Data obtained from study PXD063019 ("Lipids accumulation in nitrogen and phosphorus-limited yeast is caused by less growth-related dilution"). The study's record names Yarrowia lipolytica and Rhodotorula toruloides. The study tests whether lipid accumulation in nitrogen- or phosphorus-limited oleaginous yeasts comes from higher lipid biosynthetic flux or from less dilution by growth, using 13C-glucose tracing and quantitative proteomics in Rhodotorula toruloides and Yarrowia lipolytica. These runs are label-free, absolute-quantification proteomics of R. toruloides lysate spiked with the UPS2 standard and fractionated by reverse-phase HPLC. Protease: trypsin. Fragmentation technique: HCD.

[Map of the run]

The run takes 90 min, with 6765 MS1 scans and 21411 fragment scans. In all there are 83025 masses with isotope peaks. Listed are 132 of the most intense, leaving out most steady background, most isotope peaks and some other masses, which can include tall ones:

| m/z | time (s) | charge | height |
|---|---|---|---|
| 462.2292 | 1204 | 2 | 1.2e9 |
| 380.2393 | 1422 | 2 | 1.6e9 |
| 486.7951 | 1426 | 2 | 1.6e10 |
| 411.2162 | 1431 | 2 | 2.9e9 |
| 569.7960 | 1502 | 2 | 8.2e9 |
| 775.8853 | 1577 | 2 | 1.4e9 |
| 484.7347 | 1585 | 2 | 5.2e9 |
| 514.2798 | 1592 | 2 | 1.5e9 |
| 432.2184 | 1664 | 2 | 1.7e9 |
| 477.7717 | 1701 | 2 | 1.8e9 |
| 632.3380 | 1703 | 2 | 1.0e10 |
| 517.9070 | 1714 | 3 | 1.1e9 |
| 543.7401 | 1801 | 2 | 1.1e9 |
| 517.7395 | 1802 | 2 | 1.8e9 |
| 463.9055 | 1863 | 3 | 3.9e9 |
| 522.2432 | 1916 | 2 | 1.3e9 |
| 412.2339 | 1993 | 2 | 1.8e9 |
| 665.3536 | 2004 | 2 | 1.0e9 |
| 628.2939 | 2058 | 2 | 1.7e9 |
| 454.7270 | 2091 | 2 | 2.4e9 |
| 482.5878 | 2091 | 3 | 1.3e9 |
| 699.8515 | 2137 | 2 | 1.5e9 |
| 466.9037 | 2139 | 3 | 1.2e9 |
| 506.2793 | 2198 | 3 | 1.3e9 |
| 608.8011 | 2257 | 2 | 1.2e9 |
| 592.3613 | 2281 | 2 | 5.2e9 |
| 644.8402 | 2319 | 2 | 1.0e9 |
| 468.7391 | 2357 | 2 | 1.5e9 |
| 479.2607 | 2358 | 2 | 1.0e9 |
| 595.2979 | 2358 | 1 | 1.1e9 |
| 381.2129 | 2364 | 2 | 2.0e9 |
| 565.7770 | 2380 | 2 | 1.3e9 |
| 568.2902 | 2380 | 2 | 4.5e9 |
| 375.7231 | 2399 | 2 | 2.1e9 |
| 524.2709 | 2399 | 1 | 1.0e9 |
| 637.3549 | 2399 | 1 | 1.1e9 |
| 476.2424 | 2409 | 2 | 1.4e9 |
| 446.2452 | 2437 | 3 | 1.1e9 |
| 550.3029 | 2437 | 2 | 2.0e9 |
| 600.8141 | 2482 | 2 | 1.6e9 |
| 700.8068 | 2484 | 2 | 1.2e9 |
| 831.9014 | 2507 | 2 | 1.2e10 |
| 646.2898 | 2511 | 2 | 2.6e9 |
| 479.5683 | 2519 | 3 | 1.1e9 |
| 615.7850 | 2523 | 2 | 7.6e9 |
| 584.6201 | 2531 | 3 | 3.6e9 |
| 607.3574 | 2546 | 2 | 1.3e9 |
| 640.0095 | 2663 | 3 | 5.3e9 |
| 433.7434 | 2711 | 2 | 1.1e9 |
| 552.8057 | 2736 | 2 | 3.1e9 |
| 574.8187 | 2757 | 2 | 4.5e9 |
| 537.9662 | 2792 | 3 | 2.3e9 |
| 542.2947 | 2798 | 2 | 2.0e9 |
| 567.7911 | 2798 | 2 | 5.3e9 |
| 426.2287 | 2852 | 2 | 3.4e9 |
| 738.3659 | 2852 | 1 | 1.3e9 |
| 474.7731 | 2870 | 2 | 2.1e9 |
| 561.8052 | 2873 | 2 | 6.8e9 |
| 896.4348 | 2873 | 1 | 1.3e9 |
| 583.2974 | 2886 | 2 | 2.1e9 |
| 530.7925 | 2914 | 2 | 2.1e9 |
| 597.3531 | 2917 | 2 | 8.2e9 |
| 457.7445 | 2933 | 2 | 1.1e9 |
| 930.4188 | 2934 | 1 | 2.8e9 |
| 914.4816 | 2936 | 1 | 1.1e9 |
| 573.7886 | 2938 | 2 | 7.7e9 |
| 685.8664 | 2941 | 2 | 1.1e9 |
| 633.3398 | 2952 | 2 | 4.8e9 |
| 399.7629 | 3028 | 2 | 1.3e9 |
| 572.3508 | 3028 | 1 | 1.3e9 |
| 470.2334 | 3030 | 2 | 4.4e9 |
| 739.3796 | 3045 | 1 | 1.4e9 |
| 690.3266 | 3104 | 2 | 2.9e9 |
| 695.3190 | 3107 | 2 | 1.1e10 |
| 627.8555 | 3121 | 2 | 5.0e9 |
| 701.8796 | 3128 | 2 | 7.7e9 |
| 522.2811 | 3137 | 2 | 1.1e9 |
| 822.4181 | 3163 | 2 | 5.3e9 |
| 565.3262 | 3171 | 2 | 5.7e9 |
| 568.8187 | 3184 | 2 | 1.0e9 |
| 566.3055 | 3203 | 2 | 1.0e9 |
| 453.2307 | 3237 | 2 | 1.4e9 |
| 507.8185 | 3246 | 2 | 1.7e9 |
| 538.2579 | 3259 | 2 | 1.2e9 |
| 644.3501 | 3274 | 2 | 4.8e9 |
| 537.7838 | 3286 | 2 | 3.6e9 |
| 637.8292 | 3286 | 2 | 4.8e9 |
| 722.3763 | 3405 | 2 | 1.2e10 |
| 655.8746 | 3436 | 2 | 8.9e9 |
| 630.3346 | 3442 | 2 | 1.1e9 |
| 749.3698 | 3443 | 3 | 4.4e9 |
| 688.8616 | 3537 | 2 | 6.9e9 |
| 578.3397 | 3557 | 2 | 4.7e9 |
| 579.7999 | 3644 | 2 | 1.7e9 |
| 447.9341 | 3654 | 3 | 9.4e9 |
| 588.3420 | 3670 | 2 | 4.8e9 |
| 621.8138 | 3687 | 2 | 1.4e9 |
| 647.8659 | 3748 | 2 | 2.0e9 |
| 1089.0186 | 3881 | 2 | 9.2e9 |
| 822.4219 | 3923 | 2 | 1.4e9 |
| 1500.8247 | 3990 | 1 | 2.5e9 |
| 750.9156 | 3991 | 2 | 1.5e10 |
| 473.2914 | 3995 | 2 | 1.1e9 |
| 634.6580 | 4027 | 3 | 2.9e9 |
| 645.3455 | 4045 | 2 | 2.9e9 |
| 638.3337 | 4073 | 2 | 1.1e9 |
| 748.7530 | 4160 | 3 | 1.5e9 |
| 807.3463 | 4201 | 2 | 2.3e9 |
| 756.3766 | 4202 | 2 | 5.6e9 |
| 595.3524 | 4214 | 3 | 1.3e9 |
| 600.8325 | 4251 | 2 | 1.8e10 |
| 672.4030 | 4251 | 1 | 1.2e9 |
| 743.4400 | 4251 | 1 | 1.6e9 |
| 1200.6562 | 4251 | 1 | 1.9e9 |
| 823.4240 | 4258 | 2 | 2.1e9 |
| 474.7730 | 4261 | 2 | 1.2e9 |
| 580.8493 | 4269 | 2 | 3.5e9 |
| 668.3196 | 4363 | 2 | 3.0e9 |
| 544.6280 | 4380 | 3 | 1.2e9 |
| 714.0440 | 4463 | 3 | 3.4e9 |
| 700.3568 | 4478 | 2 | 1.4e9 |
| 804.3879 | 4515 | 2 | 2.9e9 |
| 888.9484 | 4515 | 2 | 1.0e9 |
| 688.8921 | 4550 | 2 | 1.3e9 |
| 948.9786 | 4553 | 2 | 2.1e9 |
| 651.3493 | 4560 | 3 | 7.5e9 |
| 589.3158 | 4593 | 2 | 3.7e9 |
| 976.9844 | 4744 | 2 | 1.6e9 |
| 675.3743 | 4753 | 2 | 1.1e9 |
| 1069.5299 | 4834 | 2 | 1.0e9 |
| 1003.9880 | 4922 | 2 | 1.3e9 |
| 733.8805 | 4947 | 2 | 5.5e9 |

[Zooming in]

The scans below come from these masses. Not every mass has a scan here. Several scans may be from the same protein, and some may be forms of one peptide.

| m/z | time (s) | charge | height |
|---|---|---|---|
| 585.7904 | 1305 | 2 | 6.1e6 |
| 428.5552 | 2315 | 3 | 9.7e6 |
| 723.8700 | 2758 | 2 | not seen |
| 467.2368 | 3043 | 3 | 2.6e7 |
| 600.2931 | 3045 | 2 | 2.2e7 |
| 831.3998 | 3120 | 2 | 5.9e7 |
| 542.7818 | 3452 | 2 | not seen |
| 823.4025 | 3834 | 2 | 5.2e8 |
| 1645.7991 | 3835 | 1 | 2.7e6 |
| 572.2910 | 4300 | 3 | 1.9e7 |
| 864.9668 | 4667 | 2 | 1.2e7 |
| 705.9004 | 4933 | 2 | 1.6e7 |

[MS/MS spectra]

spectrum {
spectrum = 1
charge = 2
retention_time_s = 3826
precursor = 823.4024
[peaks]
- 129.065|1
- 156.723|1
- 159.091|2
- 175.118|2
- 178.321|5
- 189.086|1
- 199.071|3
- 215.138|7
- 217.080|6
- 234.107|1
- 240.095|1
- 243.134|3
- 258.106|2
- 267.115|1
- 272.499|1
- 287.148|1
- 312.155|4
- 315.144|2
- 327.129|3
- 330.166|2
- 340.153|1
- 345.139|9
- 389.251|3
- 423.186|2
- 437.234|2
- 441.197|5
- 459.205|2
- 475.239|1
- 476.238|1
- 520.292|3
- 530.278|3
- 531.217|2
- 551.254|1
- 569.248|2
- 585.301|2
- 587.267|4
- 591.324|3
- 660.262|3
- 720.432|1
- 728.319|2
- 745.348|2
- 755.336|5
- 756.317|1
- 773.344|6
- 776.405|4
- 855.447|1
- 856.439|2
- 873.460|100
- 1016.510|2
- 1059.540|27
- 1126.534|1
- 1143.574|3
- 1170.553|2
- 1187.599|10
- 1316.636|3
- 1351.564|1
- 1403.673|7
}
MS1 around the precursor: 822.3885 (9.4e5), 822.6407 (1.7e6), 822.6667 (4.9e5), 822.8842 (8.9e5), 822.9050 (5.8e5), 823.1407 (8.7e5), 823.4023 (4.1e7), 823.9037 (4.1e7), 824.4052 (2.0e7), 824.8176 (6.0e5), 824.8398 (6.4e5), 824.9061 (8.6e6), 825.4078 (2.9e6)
Peak labels:
159.091  imm(W)
175.118  y1
189.086  int. SE-CO
199.071  int. SE-H2O
215.138  a2
217.080  int. SE
240.095  int. EQ-H2O
243.134  b2
258.106  int. EQ
287.148  int. QW-CO
312.155  b3-H2O
315.144  int. QW
327.129  int. SEQ-H2O
330.166  b3
345.139  int. SEQ
389.251  y3
437.234  y8++
441.197  b4-H2O
459.205  b4
520.292  y4
530.278  y9++
531.217  int. SEQW
585.301  y10-H2O++
587.267  b5
591.324  y5
745.348  a6
755.336  b6-H2O
756.317  b6-NH3
773.344  b6
776.405  y7
855.447  y8-H2O
856.439  y8-NH3
873.460  y8
1059.540  y9
1187.599  y10
1316.636  y11
1403.673  y12
Call: EISEQWPGQAMTLR, probability 99%
From: Saccharopine dehydrogenase [NADP(+), L-glutamate-forming] (AAT19DRAFT_16833, A0A2T0A4G7)

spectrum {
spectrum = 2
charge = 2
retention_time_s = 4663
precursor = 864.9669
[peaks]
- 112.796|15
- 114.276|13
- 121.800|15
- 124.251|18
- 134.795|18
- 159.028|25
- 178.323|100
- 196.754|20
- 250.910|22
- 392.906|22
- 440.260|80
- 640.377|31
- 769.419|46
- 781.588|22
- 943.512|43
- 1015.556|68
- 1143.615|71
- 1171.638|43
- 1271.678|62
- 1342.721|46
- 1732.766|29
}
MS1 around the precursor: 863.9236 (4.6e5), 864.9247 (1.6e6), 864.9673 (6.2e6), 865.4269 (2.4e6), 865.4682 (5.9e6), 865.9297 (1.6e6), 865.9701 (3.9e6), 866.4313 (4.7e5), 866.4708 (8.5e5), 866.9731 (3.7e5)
Peak labels:
440.260  y4
640.377  y6
769.419  y7
1015.556  y9
1143.615  y10
1271.678  y11
1342.721  y12
Call: TLATAQQFVESLPRPA, probability 90%
From: Saccharopine dehydrogenase [NADP(+), L-glutamate-forming] (AAT19DRAFT_16833, A0A2T0A4G7)

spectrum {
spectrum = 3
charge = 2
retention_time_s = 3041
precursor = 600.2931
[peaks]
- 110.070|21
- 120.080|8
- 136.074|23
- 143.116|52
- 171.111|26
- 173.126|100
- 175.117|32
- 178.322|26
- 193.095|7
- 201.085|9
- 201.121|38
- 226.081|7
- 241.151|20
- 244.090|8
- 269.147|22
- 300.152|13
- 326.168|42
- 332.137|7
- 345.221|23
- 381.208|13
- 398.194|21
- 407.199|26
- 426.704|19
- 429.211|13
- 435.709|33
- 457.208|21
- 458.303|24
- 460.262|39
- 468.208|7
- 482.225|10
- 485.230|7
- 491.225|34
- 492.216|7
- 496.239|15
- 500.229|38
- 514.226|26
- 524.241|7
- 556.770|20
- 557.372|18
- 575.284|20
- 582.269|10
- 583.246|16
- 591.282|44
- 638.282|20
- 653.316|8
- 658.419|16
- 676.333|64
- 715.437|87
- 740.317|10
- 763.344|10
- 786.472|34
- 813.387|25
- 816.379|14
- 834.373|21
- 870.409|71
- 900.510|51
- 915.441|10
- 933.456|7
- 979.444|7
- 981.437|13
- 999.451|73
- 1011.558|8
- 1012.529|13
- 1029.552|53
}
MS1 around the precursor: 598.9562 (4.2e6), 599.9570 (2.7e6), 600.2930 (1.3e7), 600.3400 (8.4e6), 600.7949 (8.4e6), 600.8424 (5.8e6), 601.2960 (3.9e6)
Peak labels:
110.070  imm(H)
173.126  a2
175.117  y1
201.121  b2
300.152  int. LEG
398.194  y6-H2O++
407.199  y6++
426.704  y7-H2O++
435.709  y7++
460.262  y3
491.225  y8-H2O++
500.229  y8++
524.241  b5
556.770  y9++
575.284  y4
591.282  parent-H2O++
676.333  y5
740.317  b7
813.387  y6
870.409  y7
981.437  y8-H2O
999.451  y8
Call: SLEGHTDWVR, probability 99%
From: Elongator complex protein 2 (AAT19DRAFT_14918, A0A2T0A963)

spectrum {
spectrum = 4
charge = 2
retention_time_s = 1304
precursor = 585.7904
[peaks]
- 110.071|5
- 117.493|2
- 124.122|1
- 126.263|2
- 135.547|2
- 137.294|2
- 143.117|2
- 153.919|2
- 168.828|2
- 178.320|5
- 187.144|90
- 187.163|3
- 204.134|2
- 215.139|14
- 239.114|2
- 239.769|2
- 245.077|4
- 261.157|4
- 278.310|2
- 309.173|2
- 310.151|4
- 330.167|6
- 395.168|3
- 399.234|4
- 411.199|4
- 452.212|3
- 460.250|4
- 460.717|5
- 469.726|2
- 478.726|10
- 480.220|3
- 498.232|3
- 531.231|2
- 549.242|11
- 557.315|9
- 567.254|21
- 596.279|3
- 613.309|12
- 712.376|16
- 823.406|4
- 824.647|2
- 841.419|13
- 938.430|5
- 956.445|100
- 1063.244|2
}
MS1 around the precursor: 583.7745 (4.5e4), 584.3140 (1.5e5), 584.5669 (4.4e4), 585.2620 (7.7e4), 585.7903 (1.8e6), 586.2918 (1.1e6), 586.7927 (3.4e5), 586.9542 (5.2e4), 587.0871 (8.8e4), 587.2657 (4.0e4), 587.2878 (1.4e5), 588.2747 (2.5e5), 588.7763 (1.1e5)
Peak labels:
110.071  imm(H)
187.144  a2
204.134  y2
215.139  b2
245.077  int. DE
261.157  y3
330.167  b3
411.199  b7-H2O++
460.250  y5
469.726  y9-H2O++
478.726  y9++
596.279  y6-NH3
613.309  y6
712.376  y7
823.406  y8-H2O
841.419  y8
938.430  y9-H2O
956.445  y9
Call: TIDEVH[+15.9949]QAGGK, probability 90%
From: Saccharopine dehydrogenase [NADP(+), L-glutamate-forming] (AAT19DRAFT_16833, A0A2T0A4G7)

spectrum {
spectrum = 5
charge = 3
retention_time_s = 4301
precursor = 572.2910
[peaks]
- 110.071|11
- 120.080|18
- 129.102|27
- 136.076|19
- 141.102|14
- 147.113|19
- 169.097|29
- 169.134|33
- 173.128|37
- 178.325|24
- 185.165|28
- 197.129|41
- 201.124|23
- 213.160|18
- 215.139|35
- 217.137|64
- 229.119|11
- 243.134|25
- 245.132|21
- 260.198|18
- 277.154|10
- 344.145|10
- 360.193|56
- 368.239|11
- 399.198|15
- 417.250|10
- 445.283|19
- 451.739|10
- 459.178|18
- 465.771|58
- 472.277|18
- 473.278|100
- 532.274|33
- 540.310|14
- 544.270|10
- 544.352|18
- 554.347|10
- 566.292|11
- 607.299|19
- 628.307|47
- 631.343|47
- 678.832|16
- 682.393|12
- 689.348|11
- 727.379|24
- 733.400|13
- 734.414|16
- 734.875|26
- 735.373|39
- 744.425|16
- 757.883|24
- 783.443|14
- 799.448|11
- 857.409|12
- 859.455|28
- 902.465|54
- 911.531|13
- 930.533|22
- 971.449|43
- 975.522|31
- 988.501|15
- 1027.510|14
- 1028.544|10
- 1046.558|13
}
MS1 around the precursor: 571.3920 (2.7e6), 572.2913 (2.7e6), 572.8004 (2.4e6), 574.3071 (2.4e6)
Peak labels:
344.145  int. VED
417.250  y3
532.274  y4
566.292  parent-H2O+++
628.307  b6
631.343  y5
727.379  b7
735.373  y13-H2O++
744.425  y6
859.455  y7
971.449  b9
988.501  y8
Call: RAVDGEVEDLVDELR, probability 99%
From: Galactosyltransferase-domain containing protein (FGENESH: predicted gene_2.672, A0A0K3CAG9)

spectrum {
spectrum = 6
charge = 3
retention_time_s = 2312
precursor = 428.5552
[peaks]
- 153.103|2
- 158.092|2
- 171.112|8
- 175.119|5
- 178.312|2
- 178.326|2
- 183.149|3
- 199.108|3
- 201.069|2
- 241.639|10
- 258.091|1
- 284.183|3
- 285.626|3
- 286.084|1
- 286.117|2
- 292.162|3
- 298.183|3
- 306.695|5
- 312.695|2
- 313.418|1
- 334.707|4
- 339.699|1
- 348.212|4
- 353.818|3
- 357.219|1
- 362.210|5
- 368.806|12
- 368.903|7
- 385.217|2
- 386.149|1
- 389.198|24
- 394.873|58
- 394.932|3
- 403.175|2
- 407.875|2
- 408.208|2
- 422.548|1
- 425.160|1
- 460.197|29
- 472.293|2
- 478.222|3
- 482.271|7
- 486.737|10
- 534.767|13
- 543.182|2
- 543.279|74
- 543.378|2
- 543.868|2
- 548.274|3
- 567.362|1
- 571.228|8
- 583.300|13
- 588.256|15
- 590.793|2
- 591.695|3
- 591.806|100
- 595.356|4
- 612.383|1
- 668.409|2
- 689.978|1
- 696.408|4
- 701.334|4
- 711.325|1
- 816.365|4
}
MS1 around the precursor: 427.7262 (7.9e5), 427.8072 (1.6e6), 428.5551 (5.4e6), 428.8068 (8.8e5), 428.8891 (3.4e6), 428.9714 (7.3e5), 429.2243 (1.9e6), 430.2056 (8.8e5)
Peak labels:
158.092  y1-NH3
171.112  a2
175.119  y1
199.108  b2
258.091  int. GC[+125.0477]-CO
286.084  int. GC[+125.0477]
286.117  y4-NH3++
292.162  b5++
339.699  b6-H2O++
385.217  int. LRD
386.149  y2-NH3
394.873  y9+++
403.175  y2
422.548  parent-H2O+++
460.197  y3
478.222  y7-NH3++
482.271  int. PLRD
486.737  y7++
534.767  y8-NH3++
543.279  y8++
571.228  y4-NH3
588.256  y4
591.806  y9++
595.356  int. PLRDI
668.409  a6
696.408  b6
701.334  y5
816.365  y6
Call: TPLRDIQGC[+125.0477]R, probability 99%
From: Saccharopine dehydrogenase [NADP(+), L-glutamate-forming] (AAT19DRAFT_16833, A0A2T0A4G7)

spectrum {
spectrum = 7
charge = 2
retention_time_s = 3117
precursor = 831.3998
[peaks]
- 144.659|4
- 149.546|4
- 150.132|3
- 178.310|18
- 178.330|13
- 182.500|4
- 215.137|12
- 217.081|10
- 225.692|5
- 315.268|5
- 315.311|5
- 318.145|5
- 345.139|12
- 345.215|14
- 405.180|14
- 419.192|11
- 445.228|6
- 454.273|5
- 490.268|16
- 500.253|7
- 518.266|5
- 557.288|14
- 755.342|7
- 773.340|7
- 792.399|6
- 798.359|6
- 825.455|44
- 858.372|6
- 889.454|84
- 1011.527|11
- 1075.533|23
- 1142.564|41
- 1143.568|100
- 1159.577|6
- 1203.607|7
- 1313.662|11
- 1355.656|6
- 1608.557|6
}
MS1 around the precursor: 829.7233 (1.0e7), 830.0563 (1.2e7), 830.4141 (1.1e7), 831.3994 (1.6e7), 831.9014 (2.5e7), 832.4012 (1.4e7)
Relative to scan 1, the neutral mass is about 15.99 Da heavier. The peaks in common include that scan's b6. Moved by the same mass, divided by the ion's charge: that scan's y7 to 792.399, y8 to 889.454, y8++ to 445.228, y9 to 1075.533, y10 to 1203.607.
Peak labels:
215.137  a2
345.139  int. SEQ
445.228  y8++
518.266  y4-H2O
755.342  b6-H2O
773.340  b6
792.399  y7
825.455  y8-CH4SO
889.454  y8
1011.527  y9-CH4SO
1075.533  y9
1203.607  y10
1355.656  y12-CH4SO
Call: EISEQWPGQAM[+15.9949]TLR, probability 90%
From: Saccharopine dehydrogenase [NADP(+), L-glutamate-forming] (AAT19DRAFT_16833, A0A2T0A4G7)

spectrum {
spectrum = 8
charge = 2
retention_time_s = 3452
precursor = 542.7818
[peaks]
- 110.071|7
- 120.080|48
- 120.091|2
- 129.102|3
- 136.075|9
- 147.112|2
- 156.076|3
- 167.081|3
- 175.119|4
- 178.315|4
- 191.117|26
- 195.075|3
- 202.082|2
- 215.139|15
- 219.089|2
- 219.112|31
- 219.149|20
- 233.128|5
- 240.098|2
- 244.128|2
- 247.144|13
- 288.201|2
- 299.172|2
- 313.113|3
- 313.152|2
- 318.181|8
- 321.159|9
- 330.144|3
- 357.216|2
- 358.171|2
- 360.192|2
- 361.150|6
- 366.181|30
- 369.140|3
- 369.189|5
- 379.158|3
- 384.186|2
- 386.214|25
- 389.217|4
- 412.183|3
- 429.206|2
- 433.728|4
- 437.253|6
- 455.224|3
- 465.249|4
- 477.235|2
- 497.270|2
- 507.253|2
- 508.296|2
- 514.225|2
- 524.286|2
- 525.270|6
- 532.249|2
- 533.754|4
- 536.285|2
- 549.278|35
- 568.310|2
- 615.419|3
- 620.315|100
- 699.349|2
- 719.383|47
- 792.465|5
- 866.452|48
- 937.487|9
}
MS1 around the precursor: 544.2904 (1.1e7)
Peak labels:
120.080  imm(F)
136.075  imm(Y)
175.119  y1
191.117  a2
219.112  b2
219.149  int. FV-CO
247.144  int. FV
318.181  int. AFV
360.192  y6++
366.181  b3
369.189  y3-NH3
386.214  y3
389.217  int. AFVA
433.728  y7++
437.253  a4
465.249  b4
532.249  y4-NH3
536.285  b5
549.278  y4
620.315  y5
699.349  b6
719.383  y6
866.452  y7
937.487  y8
Call: FAFVAYPNR, probability 99%
From: Saccharopine dehydrogenase [NADP(+), L-glutamate-forming] (AAT19DRAFT_16833, A0A2T0A4G7)

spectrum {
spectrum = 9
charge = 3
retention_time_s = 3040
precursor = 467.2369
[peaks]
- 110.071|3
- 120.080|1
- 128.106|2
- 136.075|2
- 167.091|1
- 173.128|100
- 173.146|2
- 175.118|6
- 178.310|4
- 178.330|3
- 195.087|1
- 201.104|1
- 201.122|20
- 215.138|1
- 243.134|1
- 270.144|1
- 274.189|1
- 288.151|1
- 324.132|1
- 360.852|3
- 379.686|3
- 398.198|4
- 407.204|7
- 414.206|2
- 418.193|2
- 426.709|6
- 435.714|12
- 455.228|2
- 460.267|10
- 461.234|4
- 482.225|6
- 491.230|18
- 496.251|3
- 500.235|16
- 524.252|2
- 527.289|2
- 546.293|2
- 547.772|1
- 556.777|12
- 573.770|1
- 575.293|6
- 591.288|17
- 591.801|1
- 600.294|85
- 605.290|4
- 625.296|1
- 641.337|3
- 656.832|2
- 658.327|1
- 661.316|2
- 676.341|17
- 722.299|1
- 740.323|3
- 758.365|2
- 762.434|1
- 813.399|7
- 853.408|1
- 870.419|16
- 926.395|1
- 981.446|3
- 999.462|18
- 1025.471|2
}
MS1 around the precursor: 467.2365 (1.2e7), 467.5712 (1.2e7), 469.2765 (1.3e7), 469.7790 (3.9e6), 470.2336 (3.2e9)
Against scan 3, this peptide measures about 200.12 Da heavier. The two peak together, so the shorter may have broken off the longer in the ion source. The peaks in common include that scan's y5, y6, y6++, y7, y7++, y8, y8++ and y9++.
Peak labels:
110.071  imm(H)
167.091  int. GH-CO
173.128  a2
175.118  y1
195.087  int. GH
201.122  b2
215.138  int. LE-CO
243.134  int. LE
270.144  b3-H2O
274.189  y2
288.151  b3
324.132  int. EGH
398.198  y6-H2O++
407.204  y6++
426.709  y7-H2O++
435.714  y7++
460.267  y3
461.234  parent-H2O+++
491.230  y8-H2O++
500.235  y8++
547.772  y9-H2O++
556.777  y9++
575.293  y4
591.288  y10-H2O++
600.294  y10++
656.832  y11++
658.327  y5-H2O
676.341  y5
813.399  y6
870.419  y7
981.446  y8-H2O
999.462  y8
Call: SLSLEGHTDWVR, probability 99%
From: Elongator complex protein 2 (AAT19DRAFT_14918, A0A2T0A963)

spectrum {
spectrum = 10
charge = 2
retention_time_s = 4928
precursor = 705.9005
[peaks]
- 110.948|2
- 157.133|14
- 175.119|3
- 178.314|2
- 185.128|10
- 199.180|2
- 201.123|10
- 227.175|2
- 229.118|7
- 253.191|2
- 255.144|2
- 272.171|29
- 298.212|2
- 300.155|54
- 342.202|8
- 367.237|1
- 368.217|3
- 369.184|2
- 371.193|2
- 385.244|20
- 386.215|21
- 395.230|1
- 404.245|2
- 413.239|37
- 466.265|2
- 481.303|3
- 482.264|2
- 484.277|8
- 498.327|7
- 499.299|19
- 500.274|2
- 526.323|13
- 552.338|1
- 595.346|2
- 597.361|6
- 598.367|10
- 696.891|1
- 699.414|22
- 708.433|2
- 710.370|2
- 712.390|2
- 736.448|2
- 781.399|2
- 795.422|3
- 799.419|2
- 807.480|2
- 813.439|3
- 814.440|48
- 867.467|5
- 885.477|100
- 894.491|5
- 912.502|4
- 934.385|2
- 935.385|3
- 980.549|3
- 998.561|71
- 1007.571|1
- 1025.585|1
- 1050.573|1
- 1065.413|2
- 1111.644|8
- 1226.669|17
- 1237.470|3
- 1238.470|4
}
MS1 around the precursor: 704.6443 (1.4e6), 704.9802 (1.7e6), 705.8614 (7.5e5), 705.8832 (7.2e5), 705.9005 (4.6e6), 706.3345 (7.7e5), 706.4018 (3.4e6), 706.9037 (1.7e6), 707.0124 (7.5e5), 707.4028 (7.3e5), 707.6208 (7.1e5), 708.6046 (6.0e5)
Peak labels:
157.133  a2
175.119  y1
185.128  b2
199.180  int. IL-CO
201.123  int. TV
227.175  int. IL
229.118  int. LD
255.144  y2-NH3
272.171  y2
298.212  int. ILA
300.155  b3
342.202  int. LDI
369.184  y3-NH3
385.244  a4
386.215  y3
395.230  b4-H2O
413.239  b4
498.327  a5
499.299  y4
526.323  b5
597.361  b6
598.367  y5
696.891  parent-H2O++
699.414  y6
712.390  b7
795.422  b8-H2O
813.439  b8
814.440  y7
867.467  y8-H2O
885.477  y8
894.491  b9-H2O
912.502  b9
980.549  y9-H2O
998.561  y9
1007.571  b10-H2O
1025.585  b10
1111.644  y10
1226.669  y11
Call: ALDILADTVLNPR, probability 99%
From: Metalloenzyme, LuxS/M16 peptidase-like protein (FGENESH: predicted gene_8.116, A0A0K3CIU1)

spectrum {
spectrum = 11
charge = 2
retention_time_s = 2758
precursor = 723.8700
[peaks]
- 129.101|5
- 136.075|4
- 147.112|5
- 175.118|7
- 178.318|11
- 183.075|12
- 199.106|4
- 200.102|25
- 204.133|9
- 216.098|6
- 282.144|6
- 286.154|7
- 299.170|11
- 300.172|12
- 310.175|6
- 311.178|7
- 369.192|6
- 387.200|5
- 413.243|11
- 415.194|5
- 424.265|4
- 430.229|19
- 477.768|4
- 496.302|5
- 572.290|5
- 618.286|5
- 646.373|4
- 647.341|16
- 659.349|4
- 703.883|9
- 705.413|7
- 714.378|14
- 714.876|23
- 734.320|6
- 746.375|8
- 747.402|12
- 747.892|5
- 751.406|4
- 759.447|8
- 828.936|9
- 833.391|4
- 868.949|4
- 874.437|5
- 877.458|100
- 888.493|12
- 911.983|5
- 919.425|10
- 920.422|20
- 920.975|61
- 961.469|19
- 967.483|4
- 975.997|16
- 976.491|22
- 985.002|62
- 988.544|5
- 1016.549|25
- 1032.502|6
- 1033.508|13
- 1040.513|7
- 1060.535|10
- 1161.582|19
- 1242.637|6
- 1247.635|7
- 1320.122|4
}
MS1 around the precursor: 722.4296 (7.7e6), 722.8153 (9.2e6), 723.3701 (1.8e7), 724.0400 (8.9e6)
Peak labels:
175.118  y1
286.154  b2
369.192  b3-H2O
387.200  b3
572.290  y11-H2O++
659.349  y6
746.375  y7
874.437  y8
961.469  y9
1060.535  y10
1161.582  y11
Call: VWTVSQSGEANLR, probability 98%
From: Elongator complex protein 2 (AAT19DRAFT_14918, A0A2T0A963)

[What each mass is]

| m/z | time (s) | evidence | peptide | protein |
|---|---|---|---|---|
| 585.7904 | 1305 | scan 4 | TIDEVH[+15.9949]QAGGK | Saccharopine dehydrogenase [NADP(+), L-glutamate-forming] (A0A2T0A4G7) |
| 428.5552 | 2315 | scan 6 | TPLRDIQGC[+125.0477]R | Saccharopine dehydrogenase [NADP(+), L-glutamate-forming] (A0A2T0A4G7) |
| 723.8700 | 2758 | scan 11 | VWTVSQSGEANLR | Elongator complex protein 2 (A0A2T0A963) |
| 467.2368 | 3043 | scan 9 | SLSLEGHTDWVR | Elongator complex protein 2 (A0A2T0A963) |
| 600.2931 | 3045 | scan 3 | SLEGHTDWVR | Elongator complex protein 2 (A0A2T0A963) |
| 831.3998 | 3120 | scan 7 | EISEQWPGQAM[+15.9949]TLR | Saccharopine dehydrogenase [NADP(+), L-glutamate-forming] (A0A2T0A4G7) |
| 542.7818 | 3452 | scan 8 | FAFVAYPNR | Saccharopine dehydrogenase [NADP(+), L-glutamate-forming] (A0A2T0A4G7) |
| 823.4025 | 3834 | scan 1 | EISEQWPGQAMTLR | Saccharopine dehydrogenase [NADP(+), L-glutamate-forming] (A0A2T0A4G7) |
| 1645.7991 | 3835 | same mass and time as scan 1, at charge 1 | EISEQWPGQAMTLR | Saccharopine dehydrogenase [NADP(+), L-glutamate-forming] (A0A2T0A4G7) |
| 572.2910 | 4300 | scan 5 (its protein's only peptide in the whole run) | RAVDGEVEDLVDELR | Galactosyltransferase-domain containing protein (A0A0K3CAG9) (rests on one peptide) |
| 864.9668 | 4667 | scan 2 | TLATAQQFVESLPRPA | Saccharopine dehydrogenase [NADP(+), L-glutamate-forming] (A0A2T0A4G7) |
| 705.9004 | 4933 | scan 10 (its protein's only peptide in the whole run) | ALDILADTVLNPR | Metalloenzyme, LuxS/M16 peptidase-like protein (A0A0K3CIU1) (rests on one peptide) |

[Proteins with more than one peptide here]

- Scans 1, 2, 4, 6, 7 and 8: 5 peptides of Saccharopine dehydrogenase [NADP(+), L-glutamate-forming] (AAT19DRAFT_16833, A0A2T0A4G7). These scans cover residues 17-30, 255-264, 332-347, 435-445 and 514-522 of its 750 residues.
- Scans 3, 9 and 11: 3 peptides of Elongator complex protein 2 (AAT19DRAFT_14918, A0A2T0A963). These scans cover residues 145-157 and 209-220 of its 860 residues.